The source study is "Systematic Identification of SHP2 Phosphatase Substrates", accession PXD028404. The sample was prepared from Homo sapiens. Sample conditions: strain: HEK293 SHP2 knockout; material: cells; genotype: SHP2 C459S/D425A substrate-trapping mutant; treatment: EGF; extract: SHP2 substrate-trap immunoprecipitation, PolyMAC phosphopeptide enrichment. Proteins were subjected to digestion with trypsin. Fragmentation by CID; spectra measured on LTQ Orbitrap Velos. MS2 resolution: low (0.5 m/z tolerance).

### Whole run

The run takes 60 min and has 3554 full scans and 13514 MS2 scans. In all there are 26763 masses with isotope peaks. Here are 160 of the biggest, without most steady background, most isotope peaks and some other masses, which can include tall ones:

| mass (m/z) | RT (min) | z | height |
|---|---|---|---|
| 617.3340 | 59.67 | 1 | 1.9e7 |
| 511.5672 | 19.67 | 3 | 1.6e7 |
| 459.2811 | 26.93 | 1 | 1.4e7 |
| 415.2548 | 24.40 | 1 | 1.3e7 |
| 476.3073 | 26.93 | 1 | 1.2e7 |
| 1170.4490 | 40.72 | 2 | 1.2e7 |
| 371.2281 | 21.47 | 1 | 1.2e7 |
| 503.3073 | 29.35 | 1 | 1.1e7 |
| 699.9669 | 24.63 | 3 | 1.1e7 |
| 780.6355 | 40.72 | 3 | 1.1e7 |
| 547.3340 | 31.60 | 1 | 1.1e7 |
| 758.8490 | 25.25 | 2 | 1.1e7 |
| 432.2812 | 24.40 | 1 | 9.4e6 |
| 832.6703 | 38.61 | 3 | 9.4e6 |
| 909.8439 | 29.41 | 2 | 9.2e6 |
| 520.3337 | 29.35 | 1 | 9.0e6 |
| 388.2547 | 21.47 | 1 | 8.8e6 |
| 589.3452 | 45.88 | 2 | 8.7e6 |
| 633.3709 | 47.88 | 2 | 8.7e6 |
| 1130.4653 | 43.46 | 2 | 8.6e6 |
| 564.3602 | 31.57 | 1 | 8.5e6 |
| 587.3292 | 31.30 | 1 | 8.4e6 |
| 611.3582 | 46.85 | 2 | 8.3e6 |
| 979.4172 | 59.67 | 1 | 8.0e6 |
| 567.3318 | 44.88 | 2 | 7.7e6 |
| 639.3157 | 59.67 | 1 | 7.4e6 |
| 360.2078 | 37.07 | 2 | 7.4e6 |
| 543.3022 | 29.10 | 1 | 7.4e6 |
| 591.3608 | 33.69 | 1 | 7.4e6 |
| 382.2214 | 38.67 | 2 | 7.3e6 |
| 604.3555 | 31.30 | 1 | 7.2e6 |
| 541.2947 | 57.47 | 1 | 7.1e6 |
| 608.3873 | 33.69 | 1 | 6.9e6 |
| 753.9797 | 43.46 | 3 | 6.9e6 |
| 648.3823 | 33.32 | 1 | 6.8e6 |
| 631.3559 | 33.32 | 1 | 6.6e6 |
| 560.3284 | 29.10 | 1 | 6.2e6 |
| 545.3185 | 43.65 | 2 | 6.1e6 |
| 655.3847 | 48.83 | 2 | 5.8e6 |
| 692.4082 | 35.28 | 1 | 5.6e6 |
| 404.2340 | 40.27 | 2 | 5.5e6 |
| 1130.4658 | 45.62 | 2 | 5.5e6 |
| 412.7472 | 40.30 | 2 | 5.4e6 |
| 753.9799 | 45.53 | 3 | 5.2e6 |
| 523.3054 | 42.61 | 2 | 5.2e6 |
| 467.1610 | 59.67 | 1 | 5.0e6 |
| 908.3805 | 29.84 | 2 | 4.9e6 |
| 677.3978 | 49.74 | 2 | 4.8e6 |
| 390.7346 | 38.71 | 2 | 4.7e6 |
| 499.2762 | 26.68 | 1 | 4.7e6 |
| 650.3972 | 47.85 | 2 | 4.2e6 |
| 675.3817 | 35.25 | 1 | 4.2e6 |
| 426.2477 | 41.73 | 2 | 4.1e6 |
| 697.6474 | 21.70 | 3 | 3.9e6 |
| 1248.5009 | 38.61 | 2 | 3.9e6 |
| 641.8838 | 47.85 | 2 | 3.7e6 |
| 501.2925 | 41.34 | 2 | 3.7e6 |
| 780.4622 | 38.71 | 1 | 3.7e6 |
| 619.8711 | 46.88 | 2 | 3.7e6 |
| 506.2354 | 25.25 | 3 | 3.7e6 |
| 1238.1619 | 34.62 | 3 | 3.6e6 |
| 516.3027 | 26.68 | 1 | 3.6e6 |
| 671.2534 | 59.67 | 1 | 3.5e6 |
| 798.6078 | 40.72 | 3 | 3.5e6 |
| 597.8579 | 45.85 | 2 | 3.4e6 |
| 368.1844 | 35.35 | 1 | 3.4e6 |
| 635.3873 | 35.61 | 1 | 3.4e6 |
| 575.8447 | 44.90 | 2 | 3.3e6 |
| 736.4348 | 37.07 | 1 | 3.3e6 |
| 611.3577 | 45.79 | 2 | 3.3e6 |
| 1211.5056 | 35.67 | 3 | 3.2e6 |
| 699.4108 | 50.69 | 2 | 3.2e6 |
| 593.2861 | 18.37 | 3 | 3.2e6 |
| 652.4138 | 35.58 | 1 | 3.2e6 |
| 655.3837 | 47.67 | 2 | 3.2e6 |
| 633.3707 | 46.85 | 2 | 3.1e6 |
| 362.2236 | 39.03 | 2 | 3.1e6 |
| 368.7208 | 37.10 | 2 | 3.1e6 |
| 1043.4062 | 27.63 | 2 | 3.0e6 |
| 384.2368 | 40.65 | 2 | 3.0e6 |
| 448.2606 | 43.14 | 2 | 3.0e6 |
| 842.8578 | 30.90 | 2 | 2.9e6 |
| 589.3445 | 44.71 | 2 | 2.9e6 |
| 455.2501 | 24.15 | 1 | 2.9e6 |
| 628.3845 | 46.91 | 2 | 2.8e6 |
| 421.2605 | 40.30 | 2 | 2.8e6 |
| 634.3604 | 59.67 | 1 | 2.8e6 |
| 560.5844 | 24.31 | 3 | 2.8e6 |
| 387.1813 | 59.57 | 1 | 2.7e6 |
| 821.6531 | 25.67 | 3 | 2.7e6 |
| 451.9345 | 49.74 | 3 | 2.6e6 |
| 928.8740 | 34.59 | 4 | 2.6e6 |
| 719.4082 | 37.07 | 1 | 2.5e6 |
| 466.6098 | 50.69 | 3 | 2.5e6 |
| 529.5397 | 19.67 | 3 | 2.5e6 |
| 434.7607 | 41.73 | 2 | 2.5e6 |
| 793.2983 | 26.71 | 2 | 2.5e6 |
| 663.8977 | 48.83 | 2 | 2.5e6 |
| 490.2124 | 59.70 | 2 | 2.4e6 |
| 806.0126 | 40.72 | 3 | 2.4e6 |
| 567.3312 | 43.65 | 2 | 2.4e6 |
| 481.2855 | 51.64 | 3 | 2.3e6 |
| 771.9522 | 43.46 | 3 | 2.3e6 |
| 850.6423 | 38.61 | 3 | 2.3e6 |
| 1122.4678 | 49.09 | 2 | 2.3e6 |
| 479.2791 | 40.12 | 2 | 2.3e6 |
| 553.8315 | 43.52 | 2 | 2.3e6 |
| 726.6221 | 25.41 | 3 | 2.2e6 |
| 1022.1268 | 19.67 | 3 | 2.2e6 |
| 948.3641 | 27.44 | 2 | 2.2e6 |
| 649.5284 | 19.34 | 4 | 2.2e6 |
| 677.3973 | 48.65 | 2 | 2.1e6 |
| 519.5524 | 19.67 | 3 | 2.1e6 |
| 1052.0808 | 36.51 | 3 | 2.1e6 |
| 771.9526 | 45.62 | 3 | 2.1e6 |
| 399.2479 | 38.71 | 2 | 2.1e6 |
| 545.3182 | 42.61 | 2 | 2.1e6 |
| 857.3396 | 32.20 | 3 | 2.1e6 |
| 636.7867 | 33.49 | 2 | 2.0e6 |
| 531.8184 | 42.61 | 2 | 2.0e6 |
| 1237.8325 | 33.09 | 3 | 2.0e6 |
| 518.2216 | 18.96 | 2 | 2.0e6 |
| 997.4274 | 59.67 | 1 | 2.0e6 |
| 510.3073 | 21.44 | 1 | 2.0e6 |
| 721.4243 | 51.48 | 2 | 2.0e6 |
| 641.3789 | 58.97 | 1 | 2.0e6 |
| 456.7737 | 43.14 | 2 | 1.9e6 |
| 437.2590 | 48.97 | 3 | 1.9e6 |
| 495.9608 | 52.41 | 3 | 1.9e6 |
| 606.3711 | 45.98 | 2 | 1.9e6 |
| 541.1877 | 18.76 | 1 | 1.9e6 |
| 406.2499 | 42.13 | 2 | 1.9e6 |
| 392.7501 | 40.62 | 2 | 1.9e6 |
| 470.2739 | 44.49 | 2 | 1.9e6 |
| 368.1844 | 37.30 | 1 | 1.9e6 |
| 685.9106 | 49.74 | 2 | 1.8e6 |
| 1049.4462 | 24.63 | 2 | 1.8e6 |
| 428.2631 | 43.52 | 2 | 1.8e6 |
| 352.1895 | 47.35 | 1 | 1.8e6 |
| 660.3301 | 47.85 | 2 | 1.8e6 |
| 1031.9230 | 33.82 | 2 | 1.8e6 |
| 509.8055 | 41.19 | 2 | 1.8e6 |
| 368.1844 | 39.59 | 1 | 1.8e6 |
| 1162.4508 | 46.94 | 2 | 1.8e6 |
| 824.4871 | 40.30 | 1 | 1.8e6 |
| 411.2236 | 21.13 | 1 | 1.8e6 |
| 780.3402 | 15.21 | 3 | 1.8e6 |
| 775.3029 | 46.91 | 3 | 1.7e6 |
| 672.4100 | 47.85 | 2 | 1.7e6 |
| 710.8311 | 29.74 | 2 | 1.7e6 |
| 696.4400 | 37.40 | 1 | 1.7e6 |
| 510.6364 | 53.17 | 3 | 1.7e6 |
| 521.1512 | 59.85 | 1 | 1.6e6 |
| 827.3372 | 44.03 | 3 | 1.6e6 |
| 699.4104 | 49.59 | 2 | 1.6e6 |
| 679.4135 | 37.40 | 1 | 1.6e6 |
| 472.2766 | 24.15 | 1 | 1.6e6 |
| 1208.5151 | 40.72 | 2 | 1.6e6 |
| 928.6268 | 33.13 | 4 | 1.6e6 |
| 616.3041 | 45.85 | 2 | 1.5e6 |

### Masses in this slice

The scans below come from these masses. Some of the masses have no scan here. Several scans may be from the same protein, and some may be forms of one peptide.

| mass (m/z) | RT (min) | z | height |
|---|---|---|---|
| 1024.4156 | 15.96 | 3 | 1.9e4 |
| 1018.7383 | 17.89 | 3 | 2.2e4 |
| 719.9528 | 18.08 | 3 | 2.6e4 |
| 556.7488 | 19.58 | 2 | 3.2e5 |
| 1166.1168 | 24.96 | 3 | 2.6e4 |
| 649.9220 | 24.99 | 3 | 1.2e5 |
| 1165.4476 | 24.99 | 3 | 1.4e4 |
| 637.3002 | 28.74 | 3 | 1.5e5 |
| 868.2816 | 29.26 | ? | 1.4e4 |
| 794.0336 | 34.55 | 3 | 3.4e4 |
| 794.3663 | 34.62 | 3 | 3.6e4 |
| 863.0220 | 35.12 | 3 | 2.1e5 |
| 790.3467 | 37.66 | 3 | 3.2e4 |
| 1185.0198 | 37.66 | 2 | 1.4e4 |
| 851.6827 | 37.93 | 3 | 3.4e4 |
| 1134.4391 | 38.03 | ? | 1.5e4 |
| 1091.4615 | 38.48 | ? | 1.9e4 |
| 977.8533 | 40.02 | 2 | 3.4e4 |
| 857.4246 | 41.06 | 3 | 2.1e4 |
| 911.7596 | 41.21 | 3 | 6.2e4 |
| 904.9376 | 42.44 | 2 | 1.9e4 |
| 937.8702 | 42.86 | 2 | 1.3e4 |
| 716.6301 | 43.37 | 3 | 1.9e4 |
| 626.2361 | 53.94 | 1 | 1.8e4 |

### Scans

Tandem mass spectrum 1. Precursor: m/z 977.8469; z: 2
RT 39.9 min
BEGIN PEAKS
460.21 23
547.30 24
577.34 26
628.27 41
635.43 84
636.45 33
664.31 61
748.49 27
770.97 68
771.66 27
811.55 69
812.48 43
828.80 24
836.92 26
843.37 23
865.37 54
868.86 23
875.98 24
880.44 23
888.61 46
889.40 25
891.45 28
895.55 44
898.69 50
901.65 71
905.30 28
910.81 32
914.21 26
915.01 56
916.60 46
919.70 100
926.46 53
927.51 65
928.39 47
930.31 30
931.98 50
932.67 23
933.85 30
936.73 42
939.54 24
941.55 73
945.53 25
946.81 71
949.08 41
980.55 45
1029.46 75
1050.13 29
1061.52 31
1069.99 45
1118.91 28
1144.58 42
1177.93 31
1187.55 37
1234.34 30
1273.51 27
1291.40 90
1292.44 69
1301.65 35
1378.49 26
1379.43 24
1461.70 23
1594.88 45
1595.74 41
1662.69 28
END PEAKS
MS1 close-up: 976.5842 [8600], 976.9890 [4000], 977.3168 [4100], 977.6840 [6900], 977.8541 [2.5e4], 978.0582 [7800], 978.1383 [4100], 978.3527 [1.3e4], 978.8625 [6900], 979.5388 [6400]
Match: IIEEDDAY(+79.97)DFSTDY(+79.97)V
Certainty: high
Fragment assignments: y4 at 577.34 | y5 +S at 664.31 | y6 +F at 811.55 | y7 +D at 926.46 | b8 at 1029.46 | b9 +D at 1144.58 | b10 +F at 1291.40 | b11 +S at 1378.49 | b13 +TD at 1594.88 | b10-H2O at 1273.51 | b12-H2O at 1461.70 | y6 13C at 812.48 | b10 13C at 1292.44 | b11 13C at 1379.43 | b13 13C at 1595.74

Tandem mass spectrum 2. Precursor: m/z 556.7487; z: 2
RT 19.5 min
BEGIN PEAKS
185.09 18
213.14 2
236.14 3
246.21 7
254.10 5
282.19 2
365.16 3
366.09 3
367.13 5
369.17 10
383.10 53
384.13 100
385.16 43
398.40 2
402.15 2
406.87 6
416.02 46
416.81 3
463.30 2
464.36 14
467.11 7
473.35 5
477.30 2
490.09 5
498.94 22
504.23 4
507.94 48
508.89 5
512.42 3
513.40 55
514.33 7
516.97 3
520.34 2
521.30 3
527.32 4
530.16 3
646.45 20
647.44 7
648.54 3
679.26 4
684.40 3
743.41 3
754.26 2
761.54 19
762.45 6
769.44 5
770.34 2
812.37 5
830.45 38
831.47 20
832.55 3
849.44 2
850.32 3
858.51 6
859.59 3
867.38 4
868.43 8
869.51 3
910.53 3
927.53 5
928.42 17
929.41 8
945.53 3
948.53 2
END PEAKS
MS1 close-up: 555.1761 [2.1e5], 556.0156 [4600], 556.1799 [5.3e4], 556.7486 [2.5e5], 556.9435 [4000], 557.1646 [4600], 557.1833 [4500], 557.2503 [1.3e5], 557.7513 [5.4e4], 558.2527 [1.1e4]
Match: SPS(+79.97)DTEGLVK
Certainty: very high
Fragment assignments: y2 +VK at 246.21 | y6 at 646.45 | y7 +D at 761.54 | y8 +S(+79.97) at 928.42 | y9++ +P at 513.40 | b2 +SP at 185.09 | b4 +S(+79.97)D at 467.11 | b7 +TEG at 754.26 | b8 +L at 867.38 | y5-H2O at 527.32 | y7-H2O at 743.41 | y8-H3PO4 at 830.45 | y8-H3PO4++ at 416.02 | y9-H3PO4 at 927.53 | y9-H3PO4++ at 464.36 | b3-H3PO4 at 254.10 | b4-H3PO4 at 369.17 | b6-H2O at 679.26 | b8-H3PO4 at 769.44 | b9-H3PO4 at 868.43 | precursor-H3PO4++ at 507.94 | y6 13C at 647.44 | y7 13C at 762.45 | b8-H3PO4 13C at 770.34 | y8-H3PO4 13C at 831.47 | b9-H3PO4 13C at 869.51 | y8 13C at 929.41

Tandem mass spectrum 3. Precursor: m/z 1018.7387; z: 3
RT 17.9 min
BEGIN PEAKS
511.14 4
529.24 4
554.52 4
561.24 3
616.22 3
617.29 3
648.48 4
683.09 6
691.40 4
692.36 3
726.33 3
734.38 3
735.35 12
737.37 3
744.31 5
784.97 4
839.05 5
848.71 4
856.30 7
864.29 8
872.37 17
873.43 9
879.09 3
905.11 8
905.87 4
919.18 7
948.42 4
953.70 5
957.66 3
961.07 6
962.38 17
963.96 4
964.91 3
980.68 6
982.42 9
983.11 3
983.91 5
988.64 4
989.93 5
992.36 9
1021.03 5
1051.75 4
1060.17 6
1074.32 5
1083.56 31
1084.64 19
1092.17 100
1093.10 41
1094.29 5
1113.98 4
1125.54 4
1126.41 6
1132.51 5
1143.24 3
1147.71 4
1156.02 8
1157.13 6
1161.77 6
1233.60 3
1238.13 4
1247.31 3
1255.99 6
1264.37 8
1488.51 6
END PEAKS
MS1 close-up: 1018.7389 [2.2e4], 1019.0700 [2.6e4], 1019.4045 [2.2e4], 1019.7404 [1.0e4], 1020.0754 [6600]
Match: (-17.03)-QSSY(+79.97)SQQPYNNQGQQQNM(+15.99)ESSGSQGGR
Certainty: high
Fragment assignments: y6 at 561.24 | y8 +SS at 735.35 | y9 +E at 864.29 | y11 +NM(+15.99) at 1125.54 | y13++ +QQ at 691.40 | y17++ at 905.11 | y18++ +N at 962.38 | y20++ +PY at 1092.17 | y21++ +Q at 1156.02 | b4 at 529.24 | b5 +S at 616.22 | b6 +Q at 744.31 | b7 +Q at 872.37 | b9 +PY at 1132.51 | b12 +NNQ at 1488.51 | b4-H2O at 511.14 | b7 13C at 873.43

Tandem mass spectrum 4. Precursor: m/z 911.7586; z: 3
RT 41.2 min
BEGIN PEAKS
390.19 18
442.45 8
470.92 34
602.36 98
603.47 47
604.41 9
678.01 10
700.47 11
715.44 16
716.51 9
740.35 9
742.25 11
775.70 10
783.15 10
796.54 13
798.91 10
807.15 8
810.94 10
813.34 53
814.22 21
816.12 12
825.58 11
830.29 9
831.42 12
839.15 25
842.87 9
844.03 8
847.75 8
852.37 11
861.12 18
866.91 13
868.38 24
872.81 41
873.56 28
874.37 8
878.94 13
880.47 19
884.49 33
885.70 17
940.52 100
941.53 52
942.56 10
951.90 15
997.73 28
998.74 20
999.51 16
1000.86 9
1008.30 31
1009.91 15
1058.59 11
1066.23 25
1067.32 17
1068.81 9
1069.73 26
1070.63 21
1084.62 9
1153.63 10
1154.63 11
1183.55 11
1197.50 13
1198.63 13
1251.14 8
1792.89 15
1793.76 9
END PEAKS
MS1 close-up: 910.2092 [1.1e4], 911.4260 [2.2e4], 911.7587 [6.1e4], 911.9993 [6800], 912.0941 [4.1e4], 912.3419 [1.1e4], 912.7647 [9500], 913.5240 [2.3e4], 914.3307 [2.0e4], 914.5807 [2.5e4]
Match: SGRNDGLLALSS(+79.97)PDAEEPQLPDGTGR selected as M+1
Certainty: high
Fragment assignments: y4 at 390.19 | y6 +PD at 602.36 | y7 +L at 715.44 | y9 +PQ at 940.52 | y9++ at 470.92 | y11 +EE at 1198.63 | y16++ at 868.38 | b7 at 700.47 | b8 +L at 813.34 | b9 +A at 884.49 | b10 +L at 997.73 | b11 +S at 1084.62 | b17 at 1792.89 | b19++ +PQ at 1009.91 | b20++ +L at 1066.23 | b24++ at 1251.14 | b8-NH3 at 796.54 | b12-H3PO4 at 1153.63 | precursor-H3PO4+++ at 878.94 | y6 13C at 603.47 | y7 13C at 716.51 | b8 13C at 814.22 | y9 13C at 941.53 | b10 13C at 998.74 | b17 13C at 1793.76

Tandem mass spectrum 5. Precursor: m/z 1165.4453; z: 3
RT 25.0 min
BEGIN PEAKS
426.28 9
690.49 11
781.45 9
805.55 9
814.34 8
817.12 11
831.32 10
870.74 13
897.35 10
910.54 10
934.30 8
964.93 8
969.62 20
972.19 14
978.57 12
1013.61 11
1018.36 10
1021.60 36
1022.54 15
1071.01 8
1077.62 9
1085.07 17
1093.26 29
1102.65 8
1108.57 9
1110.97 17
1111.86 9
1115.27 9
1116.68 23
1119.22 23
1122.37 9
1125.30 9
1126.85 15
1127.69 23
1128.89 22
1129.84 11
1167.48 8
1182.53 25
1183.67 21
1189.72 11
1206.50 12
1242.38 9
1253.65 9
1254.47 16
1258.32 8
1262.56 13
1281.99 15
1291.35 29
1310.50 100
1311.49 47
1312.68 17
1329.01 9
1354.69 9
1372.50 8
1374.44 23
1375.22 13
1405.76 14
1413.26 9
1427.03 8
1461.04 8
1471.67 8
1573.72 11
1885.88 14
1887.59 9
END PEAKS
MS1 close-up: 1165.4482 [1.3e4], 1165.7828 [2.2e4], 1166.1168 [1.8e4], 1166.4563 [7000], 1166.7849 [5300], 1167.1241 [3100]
Match: EGGGDSSASS[+79.9663]PTEEEQEQGEIGAC[+58.0055]SDEGTAQEGK
Certainty: very low
Next best: EGGGDSS[+79.9663]ASSPTEEEQEQGEIGAC[+58.0055]SDEGTAQEGK, very low; EGGGDS[+79.9663]SASSPTEEEQEQGEIGAC[+58.0055]SDEGTAQEGK, very low; EGGGDSSAS[+79.9663]SPTEEEQEQGEIGAC[+58.0055]SDEGTAQEGK, very low
The doubt is over which residue is modified.
Fragment assignments for the leading candidate: y7 at 690.49 | y10 +SDE at 1021.60 | y11 +C[+58.0055] at 1182.53 | y12 +A at 1253.65 | y13 +G at 1310.50 | y16++ +GEI at 805.55 | y25++ at 1374.44 | b18 at 1885.88 | b19++ +G at 972.19 | b21++ +EI at 1093.26 | y14-H2O at 1405.76 | b10-H2O at 897.35 | y23++ or b13 at 1242.38 | y10 13C at 1022.54 | y11 13C at 1183.67 | y13 13C at 1311.49

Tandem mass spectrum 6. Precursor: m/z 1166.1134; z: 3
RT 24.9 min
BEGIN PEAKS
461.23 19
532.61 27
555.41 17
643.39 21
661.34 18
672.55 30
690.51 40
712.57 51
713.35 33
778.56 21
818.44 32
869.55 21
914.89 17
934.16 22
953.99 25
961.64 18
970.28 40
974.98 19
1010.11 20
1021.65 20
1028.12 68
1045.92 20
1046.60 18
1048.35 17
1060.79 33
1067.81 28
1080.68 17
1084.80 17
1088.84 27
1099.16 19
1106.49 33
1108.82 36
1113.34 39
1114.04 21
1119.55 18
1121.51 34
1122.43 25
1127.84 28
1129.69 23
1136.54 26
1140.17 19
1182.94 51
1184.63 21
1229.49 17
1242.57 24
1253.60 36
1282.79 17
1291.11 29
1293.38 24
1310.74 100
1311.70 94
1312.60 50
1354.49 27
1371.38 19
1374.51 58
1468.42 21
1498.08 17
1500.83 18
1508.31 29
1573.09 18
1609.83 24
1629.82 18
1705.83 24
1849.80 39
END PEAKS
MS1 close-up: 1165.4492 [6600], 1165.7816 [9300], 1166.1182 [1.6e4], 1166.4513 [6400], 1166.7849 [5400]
Match: EGGGDSSASS[+79.9663]PTEEEQEQGEIGAC[+58.0055]SDEGTAQEGK selected as M+2
Certainty: very low
Next best: EGGGDSSASS[+79.9663]PTEEEQ[+0.9840]EQGEIGAC[+58.0055]SDEGTAQEGK selected as M+1, very low; EGGGDSSASS[+79.9663]PTEEEQEQ[+0.9840]GEIGAC[+58.0055]SDEGTAQEGK selected as M+1, very low; EGGGDSSAS[+79.9663]SPTEEEQEQGEIGAC[+58.0055]SDEGTAQEGK selected as M+2, very low
Fragment assignments for the leading candidate: y4 at 461.23 | y5 +A at 532.61 | y7 +GT at 690.51 | y10 +SDE at 1021.65 | y12 +AC[+58.0055] at 1253.60 | y13 +G at 1310.74 | y14++ +I at 712.57 | y16 +GE at 1609.83 | y17++ +Q at 869.55 | y18++ +E at 934.16 | y25++ at 1374.51 | b8 at 661.34 | b12 at 1113.34 | b13 +E at 1242.57 | b15 +EE at 1500.83 | b22++ at 1121.51 | y7-H2O at 672.55 | b8-H2O at 643.39 | y13 13C at 1311.70

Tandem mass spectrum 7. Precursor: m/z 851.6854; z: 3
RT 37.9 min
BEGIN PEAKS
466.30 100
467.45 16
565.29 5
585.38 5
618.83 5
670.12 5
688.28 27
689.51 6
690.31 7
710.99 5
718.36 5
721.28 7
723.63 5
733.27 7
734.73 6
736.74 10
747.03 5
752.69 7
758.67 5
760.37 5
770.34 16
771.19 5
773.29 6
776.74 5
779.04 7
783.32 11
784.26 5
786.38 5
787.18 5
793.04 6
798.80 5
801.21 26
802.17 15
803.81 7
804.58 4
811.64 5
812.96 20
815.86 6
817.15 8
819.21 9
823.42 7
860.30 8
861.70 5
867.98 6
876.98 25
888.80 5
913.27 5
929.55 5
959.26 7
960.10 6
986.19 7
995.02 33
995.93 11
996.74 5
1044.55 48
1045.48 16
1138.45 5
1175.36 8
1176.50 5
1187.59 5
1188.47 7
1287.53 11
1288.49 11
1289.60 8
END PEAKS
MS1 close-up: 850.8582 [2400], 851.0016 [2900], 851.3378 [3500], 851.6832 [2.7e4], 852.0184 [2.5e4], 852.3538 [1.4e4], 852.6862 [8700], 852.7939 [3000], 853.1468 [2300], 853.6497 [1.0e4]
Match: EEGY(+79.97)ELPYNPATDDY(+79.97)AVPPPR
Certainty: moderate
Next best: EEGY(+79.97)ELPY(+79.97)NPATDDYAVPPPR, very low
The doubt is over which residue is modified.
Fragment assignments for the leading candidate: y4 at 466.30 | y5 +V at 565.29 | y13++ at 747.03 | y15++ +PY at 876.98 | b5 at 688.28 | b6 +L at 801.21 | b9 +PYN at 1175.36 | b16++ at 995.02 | b17++ +V at 1044.55 | b5-H2O at 670.12 | b6-H2O at 783.32 | y4 13C at 467.45 | b6-H2O 13C at 784.26 | b6 13C at 802.17 | b9 13C at 1176.50

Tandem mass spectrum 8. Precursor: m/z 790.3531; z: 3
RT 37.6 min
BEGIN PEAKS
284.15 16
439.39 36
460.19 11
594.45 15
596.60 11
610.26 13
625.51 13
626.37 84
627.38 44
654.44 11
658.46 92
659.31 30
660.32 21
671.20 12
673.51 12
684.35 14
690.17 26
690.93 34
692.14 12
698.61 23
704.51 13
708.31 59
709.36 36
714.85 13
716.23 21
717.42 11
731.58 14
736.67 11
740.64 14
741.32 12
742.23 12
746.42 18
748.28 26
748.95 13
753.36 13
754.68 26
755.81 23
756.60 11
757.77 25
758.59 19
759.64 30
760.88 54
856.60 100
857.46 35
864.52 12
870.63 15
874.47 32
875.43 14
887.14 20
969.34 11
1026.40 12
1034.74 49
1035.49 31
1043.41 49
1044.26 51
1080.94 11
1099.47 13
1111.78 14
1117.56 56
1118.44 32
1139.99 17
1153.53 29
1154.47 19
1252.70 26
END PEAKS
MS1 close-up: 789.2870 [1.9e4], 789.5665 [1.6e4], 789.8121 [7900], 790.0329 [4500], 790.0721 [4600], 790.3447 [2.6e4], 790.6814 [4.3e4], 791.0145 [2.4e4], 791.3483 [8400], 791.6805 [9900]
Match: GLLPSQY(+79.97)GQEVY(+79.97)DTPPM(+15.99)AVK
Certainty: high
Fragment assignments: y6 at 658.46 | y7 +T at 759.64 | y8 +D at 874.47 | y9 +Y(+79.97) at 1117.56 | y11++ +EV at 673.51 | y17++ at 1043.41 | b3 +GLL at 284.15 | b10 at 1153.53 | b11 +V at 1252.70 | b12++ +Y(+79.97) at 748.28 | b14++ +DT at 856.60 | y6 13C at 659.31 | y8 13C at 875.43 | y9 13C at 1118.44 | b10 13C at 1154.47

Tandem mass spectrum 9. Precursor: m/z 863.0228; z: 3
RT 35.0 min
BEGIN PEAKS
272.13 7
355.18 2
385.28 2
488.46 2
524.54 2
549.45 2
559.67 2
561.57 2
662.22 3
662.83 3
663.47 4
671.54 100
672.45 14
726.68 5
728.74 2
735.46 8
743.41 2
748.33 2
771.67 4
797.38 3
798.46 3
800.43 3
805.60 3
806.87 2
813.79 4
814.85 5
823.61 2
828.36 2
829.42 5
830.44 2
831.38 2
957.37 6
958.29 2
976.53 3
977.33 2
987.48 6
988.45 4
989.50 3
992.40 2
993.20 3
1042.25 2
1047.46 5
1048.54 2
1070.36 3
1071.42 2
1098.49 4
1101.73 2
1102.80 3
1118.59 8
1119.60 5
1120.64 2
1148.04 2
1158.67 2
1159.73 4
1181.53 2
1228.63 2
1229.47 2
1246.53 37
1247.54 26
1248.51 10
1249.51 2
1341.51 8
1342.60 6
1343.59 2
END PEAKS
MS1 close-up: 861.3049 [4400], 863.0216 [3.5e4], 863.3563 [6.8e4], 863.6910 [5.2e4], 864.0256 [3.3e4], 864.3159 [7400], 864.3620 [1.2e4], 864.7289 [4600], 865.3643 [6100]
Match: VGQGYVY(+79.97)EAAQPEQDEY(+79.97)DIPR
Certainty: low
Next best: VGQGY(+79.97)VYEAAQPEQDEY(+79.97)DIPR, low
The doubt is over which residue is modified.
Fragment assignments for the leading candidate: y2 +PR at 272.13 | y3 +I at 385.28 | y5 +Y(+79.97)D at 743.41 | y7 +DE at 987.48 | y10 +PEQ at 1341.51 | y10++ at 671.54 | y11++ +Q at 735.46 | y15++ at 992.40 | b8 at 976.53 | b9 +A at 1047.46 | b10 +A at 1118.59 | b11 +Q at 1246.53 | b19++ at 1158.67 | y8-NH3 at 1098.49 | b7-H2O at 829.42 | b7-H2O 13C at 830.44 | b8 13C at 977.33 | y7 13C at 988.45 | b9 13C at 1048.54 | b10 13C at 1119.60 | b11 13C at 1247.54 | y10 13C at 1342.60

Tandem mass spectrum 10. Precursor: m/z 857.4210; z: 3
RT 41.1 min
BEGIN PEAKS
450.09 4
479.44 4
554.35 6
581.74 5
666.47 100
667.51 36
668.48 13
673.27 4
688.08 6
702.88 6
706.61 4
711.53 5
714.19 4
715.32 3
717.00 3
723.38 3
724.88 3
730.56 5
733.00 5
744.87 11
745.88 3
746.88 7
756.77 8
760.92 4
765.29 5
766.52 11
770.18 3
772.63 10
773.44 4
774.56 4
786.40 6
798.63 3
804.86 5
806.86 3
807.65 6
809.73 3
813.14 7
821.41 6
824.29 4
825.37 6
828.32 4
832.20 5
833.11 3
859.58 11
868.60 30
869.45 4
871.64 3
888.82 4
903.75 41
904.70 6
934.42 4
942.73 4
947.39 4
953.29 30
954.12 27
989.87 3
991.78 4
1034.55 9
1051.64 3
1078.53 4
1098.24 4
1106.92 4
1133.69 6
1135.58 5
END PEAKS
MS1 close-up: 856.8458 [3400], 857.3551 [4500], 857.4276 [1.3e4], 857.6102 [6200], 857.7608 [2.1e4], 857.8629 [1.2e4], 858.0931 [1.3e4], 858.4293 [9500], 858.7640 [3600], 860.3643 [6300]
Match: VLPPEVADGGVVDSGVY(+79.97)AVPPPAER
Certainty: moderate
Next best: VLPPEVADGGVVDS(+79.97)GVYAVPPPAER, very low
The doubt is over which residue is modified.
Fragment assignments for the leading candidate: y6 at 666.47 | b8 at 821.41 | b11 +GGV at 1034.55 | b12 +V at 1133.69 | b18++ at 903.75 | b19++ +V at 953.29 | y6 13C at 667.51

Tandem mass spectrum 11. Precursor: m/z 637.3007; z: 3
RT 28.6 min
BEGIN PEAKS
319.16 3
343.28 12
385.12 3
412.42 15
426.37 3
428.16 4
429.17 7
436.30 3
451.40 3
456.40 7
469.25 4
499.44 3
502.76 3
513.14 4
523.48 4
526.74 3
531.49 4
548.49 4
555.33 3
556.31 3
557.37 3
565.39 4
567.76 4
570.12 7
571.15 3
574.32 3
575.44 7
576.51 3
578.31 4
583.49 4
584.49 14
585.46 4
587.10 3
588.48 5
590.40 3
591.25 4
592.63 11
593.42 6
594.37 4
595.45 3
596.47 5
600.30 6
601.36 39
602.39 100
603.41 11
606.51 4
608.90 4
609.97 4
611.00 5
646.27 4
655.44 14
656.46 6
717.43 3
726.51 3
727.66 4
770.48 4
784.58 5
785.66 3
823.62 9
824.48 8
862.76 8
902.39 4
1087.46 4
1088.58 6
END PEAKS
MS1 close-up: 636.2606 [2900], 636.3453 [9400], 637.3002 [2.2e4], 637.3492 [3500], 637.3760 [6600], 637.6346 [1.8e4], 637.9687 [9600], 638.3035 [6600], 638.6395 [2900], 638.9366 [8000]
Match: SVTDY(+79.97)AQQNPAAQIPAR
Certainty: moderate
Next best: S(+79.97)VTDYAQQNPAAQIPAR, very low; SVT(+79.97)DYAQQNPAAQIPAR, very low
The doubt is over which residue is modified.
Fragment assignments for the leading candidate: y3 +PAR at 343.28 | y4 +I at 456.40 | y5 +Q at 584.49 | y6 +A at 655.44 | y7 +A at 726.51 | y8 +P at 823.62 | y8++ at 412.42 | b5 at 646.27 | b6 +A at 717.43 | b9 +QQN at 1087.46 | b10++ +P at 592.63 | y5 13C at 585.46 | y6 13C at 656.46

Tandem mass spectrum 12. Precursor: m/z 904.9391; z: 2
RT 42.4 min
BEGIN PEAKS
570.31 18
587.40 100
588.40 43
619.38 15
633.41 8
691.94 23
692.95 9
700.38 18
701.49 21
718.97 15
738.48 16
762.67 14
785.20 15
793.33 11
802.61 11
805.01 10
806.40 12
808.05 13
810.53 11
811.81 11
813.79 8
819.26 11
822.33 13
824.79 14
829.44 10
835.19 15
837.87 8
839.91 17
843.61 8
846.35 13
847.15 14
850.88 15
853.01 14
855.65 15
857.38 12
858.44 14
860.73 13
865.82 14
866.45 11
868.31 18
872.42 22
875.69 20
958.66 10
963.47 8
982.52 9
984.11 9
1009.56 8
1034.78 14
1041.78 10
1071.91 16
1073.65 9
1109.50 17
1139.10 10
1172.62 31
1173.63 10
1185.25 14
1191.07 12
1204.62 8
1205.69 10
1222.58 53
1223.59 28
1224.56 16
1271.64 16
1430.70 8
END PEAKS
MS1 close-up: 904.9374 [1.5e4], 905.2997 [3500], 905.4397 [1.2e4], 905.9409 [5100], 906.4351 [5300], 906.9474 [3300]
Match: ATFFAVTY(+79.97)QIPNTQK
Certainty: high
Fragment assignments: y5 at 587.40 | y6 +I at 700.38 | y9 +TY(+79.97)Q at 1172.62 | y10 +V at 1271.64 | b7 at 738.48 | b9 +Y(+79.97)Q at 1109.50 | b10 +I at 1222.58 | y5-NH3 at 570.31 | b6-H2O at 619.38 | b8-H2O at 963.47 | b10-H2O at 1204.62 | y5 13C at 588.40 | y9 13C at 1173.63 | b10 13C at 1223.59

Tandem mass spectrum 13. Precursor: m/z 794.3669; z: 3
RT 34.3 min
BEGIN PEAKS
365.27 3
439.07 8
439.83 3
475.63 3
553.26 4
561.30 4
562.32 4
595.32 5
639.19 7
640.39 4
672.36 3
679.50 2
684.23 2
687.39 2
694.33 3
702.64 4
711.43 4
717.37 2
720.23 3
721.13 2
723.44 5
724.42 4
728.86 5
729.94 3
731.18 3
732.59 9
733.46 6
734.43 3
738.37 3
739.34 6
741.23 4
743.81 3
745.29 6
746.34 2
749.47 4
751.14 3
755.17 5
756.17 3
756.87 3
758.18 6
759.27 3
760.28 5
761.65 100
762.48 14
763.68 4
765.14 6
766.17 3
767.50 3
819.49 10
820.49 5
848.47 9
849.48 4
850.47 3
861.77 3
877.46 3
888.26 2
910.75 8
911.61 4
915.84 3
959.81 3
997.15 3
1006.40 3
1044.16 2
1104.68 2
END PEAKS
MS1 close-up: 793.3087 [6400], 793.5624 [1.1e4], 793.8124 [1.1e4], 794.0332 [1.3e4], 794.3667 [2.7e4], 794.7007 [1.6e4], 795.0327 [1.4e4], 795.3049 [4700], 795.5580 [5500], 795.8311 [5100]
Match: VPPAPVPC[+58.0055]PPPS[+79.9663]PGPSAVPSS[+79.9663]PK selected as M+1
Certainty: moderate
Next best: VPPAPVPC[+58.0055]PPPS[+79.9663]PGPSAVPS[+79.9663]SPK selected as M+1, very low
The doubt is over which residue is modified.
Fragment assignments for the leading candidate: y5 at 595.32 | y6 +V at 694.33 | y10 at 1006.40 | y17++ at 910.75 | b4 at 365.27 | b6 +PV at 561.30 | b8 +PC[+58.0055] at 819.49 | y15-H3PO4++ or y14++ at 732.59 | precursor-H3PO4+++ at 761.65 | b8 13C at 820.49

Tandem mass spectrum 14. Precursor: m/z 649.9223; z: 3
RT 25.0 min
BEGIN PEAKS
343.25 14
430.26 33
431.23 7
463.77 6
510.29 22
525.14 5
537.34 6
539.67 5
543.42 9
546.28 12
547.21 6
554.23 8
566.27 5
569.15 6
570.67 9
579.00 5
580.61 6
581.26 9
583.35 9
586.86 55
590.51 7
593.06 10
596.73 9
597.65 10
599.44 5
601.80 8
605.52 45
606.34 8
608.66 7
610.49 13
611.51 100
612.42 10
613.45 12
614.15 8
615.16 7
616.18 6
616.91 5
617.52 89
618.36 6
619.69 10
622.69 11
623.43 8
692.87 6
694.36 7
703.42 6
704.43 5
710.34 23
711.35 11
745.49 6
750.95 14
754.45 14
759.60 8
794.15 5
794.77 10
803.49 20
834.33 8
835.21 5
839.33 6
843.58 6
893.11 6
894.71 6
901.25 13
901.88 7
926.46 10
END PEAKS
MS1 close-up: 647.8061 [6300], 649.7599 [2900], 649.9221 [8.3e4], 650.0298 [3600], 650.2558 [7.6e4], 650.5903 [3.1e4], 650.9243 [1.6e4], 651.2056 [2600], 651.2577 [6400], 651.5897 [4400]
Match: RDYTGC[+58.0055]S[+79.9663]TSESLS[+79.9663]PVK
Certainty: very low
Next best: RDYTGC[+58.0055]ST[+79.9663]SESLS[+79.9663]PVK, very low; RDYTGC[+58.0055]STS[+79.9663]ESLS[+79.9663]PVK, very low; RDYT[+79.9663]GC[+58.0055]STSESLS[+79.9663]PVK, very low
The doubt is over which residue is modified.
Fragment assignments for the leading candidate: y3 +PVK at 343.25 | y4 +S[+79.9663] at 510.29 | y5 +L at 623.43 | y6 +S at 710.34 | y8 +SE at 926.46 | y8++ at 463.77 | y10++ +S[+79.9663]T at 597.65 | b10++ at 619.69 | b13++ +SLS[+79.9663] at 803.49 | b15++ +PV at 901.25 | b9-H2O++ at 546.28 | b10-H3PO4++ at 570.67 | b13-H3PO4++ or b6 at 754.45 | precursor-H3PO4+++ at 617.52 | y6 13C at 711.35

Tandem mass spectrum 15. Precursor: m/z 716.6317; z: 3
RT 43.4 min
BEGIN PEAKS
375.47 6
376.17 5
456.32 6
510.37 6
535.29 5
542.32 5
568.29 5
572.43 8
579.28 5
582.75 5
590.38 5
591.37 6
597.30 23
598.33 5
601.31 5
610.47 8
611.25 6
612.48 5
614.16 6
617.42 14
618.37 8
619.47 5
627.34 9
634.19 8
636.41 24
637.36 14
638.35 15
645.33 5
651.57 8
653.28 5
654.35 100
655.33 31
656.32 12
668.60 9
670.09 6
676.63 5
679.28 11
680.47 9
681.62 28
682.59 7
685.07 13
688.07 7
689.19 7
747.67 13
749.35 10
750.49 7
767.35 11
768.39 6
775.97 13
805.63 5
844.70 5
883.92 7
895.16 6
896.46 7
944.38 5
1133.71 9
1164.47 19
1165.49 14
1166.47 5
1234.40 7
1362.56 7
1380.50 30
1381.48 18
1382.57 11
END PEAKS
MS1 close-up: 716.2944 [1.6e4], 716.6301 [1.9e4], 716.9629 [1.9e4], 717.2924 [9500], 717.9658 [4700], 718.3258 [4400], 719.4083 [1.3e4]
Match: none found

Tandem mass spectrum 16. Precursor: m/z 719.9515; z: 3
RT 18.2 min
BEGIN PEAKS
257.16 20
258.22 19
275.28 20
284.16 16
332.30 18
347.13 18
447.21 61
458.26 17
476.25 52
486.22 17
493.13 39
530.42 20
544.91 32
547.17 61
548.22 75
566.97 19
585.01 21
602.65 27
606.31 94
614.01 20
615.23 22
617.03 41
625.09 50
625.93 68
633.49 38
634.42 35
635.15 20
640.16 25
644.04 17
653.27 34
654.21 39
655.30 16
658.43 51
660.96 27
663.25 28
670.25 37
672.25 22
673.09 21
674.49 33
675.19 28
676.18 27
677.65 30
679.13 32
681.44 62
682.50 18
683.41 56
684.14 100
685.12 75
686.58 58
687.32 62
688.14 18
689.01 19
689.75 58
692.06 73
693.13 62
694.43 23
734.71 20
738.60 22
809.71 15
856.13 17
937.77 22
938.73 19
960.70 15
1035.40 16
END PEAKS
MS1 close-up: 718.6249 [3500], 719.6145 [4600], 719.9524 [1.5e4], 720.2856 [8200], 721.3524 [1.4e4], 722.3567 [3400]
Match: not identified

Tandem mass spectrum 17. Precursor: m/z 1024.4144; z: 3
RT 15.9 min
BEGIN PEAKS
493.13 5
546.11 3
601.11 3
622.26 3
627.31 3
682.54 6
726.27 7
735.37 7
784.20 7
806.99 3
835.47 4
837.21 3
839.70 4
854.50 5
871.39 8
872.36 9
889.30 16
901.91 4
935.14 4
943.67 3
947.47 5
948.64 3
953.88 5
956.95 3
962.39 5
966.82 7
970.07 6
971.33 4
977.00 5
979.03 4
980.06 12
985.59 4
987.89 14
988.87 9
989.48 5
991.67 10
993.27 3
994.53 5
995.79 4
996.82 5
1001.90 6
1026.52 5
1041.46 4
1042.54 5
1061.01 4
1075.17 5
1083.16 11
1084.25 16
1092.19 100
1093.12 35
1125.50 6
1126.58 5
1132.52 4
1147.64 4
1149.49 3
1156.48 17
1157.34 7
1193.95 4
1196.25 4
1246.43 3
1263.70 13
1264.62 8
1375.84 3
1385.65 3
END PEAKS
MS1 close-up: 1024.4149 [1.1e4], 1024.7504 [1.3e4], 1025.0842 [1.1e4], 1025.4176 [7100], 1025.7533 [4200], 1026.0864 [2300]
Relative to scan 3, the neutral mass is about 17.03 Da heavier. Shared peaks include that scan's y8, y11, y20++ and y21++. Shifted by that mass: that scan's b4 to 546.11, b7 to 889.30, b9 to 1149.49.
Match: QSSY(+79.97)SQQPYNNQGQQQNM(+15.99)ESSGSQGGR
Certainty: high
Fragment assignments: y8 at 735.37 | y11 +NM(+15.99)E at 1125.50 | y20++ at 1092.19 | y21++ +Q at 1156.48 | b4 at 546.11 | b7 +SQQ at 889.30 | b9 +PY at 1149.49 | y20-H2O++ at 1083.16 | b7-NH3 at 872.36 | y23++ or b10 at 1263.70 | y11 13C at 1126.58

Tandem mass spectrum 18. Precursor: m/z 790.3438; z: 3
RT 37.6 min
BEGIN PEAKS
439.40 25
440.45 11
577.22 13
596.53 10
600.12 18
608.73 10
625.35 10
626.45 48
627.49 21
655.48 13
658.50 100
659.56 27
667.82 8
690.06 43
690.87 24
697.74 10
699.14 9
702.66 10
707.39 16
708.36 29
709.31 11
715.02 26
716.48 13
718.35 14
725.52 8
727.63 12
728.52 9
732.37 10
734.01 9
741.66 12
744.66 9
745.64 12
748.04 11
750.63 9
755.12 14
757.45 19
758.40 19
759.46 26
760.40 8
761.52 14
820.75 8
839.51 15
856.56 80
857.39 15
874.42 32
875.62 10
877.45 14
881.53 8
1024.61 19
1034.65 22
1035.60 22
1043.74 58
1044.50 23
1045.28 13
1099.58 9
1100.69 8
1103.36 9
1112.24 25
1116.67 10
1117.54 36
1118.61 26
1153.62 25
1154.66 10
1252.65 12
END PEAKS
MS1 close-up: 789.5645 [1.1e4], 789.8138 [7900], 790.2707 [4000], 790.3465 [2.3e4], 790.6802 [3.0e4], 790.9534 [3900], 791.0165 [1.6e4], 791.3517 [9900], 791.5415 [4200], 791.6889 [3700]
The same precursor as scan 8 and at about the same time. Recurring here: that scan's b10, b11, b14++, y6, y7, y8, y9 and y17++.
Match: GLLPSQY(+79.97)GQEVY(+79.97)DTPPM(+15.99)AVK
Certainty: high
Next best: GLLPS(+79.97)QYGQEVY(+79.97)DTPPM(+15.99)AVK, very low
The doubt is over which residue is modified.
Fragment assignments for the leading candidate: y6 at 658.50 | y7 +T at 759.46 | y8 +D at 874.42 | y9 +Y(+79.97) at 1117.54 | y17++ at 1043.74 | b7 at 839.51 | b9 +GQ at 1024.61 | b10 +E at 1153.62 | b11 +V at 1252.65 | b14++ +Y(+79.97)DT at 856.56 | b19++ at 1112.24 | y9-H2O at 1099.58 | y6 13C at 659.56 | y7 13C at 760.40 | y9-H2O 13C at 1100.69 | y9 13C at 1118.61 | b10 13C at 1154.66

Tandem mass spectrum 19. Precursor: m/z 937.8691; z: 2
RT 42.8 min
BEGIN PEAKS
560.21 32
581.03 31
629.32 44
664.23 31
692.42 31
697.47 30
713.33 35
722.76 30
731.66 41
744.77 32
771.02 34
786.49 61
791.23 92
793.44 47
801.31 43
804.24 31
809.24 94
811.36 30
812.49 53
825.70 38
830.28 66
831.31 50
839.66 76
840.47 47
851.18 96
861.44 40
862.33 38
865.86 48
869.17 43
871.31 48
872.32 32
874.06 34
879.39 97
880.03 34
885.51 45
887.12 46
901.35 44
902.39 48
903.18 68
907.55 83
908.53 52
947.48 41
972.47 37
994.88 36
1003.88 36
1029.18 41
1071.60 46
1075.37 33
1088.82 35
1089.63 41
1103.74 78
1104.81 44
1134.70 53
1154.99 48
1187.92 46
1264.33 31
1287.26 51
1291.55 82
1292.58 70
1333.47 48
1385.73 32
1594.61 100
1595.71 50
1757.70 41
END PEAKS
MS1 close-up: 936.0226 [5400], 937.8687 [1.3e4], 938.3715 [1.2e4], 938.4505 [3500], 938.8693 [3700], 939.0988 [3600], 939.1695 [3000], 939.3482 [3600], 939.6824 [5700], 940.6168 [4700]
Match: IIEEDDAY(+79.97)DFSTDYV
Certainty: moderate
Next best: IIEEDDAYDFS(+79.97)TDYV, very low; IIEEDDAYDFST(+79.97)DYV, very low
The doubt is over which residue is modified.
Fragment assignments for the leading candidate: y8 at 1089.63 | b7 at 786.49 | b10 +Y(+79.97)DF at 1291.55 | b13 +STD at 1594.61 | b14 +Y at 1757.70 | b10 13C at 1292.58 | b13 13C at 1595.71

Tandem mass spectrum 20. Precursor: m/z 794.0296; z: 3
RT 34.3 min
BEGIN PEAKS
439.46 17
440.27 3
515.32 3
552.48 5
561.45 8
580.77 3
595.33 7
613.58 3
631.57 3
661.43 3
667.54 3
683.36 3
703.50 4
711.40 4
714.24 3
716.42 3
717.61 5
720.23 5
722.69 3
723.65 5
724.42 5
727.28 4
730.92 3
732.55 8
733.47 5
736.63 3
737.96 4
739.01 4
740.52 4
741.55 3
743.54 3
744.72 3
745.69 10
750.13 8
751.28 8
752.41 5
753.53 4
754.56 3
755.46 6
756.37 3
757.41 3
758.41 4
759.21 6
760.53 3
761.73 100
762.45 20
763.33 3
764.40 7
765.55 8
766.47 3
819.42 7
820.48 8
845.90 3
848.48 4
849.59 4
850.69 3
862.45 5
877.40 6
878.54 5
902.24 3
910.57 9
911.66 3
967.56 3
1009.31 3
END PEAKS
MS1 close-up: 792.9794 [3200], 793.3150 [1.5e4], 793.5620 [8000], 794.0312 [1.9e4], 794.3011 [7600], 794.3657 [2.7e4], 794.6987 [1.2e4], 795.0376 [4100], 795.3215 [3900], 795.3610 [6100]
Match: unknown

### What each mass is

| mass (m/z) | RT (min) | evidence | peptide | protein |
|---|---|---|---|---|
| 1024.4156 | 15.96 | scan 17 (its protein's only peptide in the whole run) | QSSY(+79.97)SQQPYNNQGQQQNM(+15.99)ESSGSQGGR | TAF15 (rests on one peptide) |
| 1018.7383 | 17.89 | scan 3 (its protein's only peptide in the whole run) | (-17.03)-QSSY(+79.97)SQQPYNNQGQQQNM(+15.99)ESSGSQGGR | TAF15 (rests on one peptide) |
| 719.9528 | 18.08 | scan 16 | not assigned | - |
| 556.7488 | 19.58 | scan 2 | SPS(+79.97)DTEGLVK | MPZL1 |
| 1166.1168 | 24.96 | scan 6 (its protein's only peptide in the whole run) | EGGGDSSASS[+79.9663]PTEEEQEQGEIGAC[+58.0055]SDEGTAQEGK selected as M+2 (only a guess) | MARCKSL1, if the peptide is right (rests on one peptide) |
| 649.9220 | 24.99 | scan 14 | RDYTGC[+58.0055]S[+79.9663]TSESLS[+79.9663]PVK (only a guess) | MPZL1, if the peptide is right |
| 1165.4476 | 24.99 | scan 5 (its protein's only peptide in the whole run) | EGGGDSSASS[+79.9663]PTEEEQEQGEIGAC[+58.0055]SDEGTAQEGK (site uncertain) | MARCKSL1 (rests on one peptide) |
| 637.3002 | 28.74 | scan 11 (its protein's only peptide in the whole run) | SVTDY(+79.97)AQQNPAAQIPAR (site uncertain) | MYO6 (rests on one peptide) |
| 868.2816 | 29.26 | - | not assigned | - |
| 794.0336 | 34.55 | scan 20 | not assigned | - |
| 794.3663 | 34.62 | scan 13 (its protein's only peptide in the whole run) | VPPAPVPC[+58.0055]PPPS[+79.9663]PGPSAVPSS[+79.9663]PK selected as M+1 (site uncertain) | BAG3 (rests on one peptide) |
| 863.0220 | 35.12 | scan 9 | VGQGYVY(+79.97)EAAQPEQDEY(+79.97)DIPR (site uncertain) | BCAR1 |
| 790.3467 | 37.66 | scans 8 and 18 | GLLPSQY(+79.97)GQEVY(+79.97)DTPPM(+15.99)AVK (site uncertain) | BCAR1 |
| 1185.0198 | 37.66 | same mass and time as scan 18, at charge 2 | GLLPSQY(+79.97)GQEVY(+79.97)DTPPM(+15.99)AVK (site uncertain) | BCAR1 |
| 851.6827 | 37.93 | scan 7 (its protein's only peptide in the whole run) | EEGY(+79.97)ELPYNPATDDY(+79.97)AVPPPR (site uncertain) | DOK1 (rests on one peptide) |
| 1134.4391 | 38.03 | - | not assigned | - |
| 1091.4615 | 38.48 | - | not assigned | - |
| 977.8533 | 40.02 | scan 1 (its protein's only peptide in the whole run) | IIEEDDAY(+79.97)DFSTDY(+79.97)V | GNL3 (rests on one peptide) |
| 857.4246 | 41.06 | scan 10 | VLPPEVADGGVVDSGVY(+79.97)AVPPPAER (site uncertain) | BCAR1 |
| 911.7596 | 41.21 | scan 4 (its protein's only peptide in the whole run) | SGRNDGLLALSS(+79.97)PDAEEPQLPDGTGR selected as M+1 | SEC16A (rests on one peptide) |
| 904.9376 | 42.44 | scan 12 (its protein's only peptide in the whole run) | ATFFAVTY(+79.97)QIPNTQK | KIAA1671 (rests on one peptide) |
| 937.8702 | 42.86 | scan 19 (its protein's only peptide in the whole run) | IIEEDDAY(+79.97)DFSTDYV (site uncertain) | GNL3 (rests on one peptide) |
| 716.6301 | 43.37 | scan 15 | not assigned | - |
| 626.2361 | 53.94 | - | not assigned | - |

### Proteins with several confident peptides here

- Scans 8, 9, 10 and 18: 3 peptides of Breast cancer anti-estrogen resistance protein 1 (BCAR1, P56945). These scans cover residues 218-238, 256-275 and 394-418 of its 870 residues.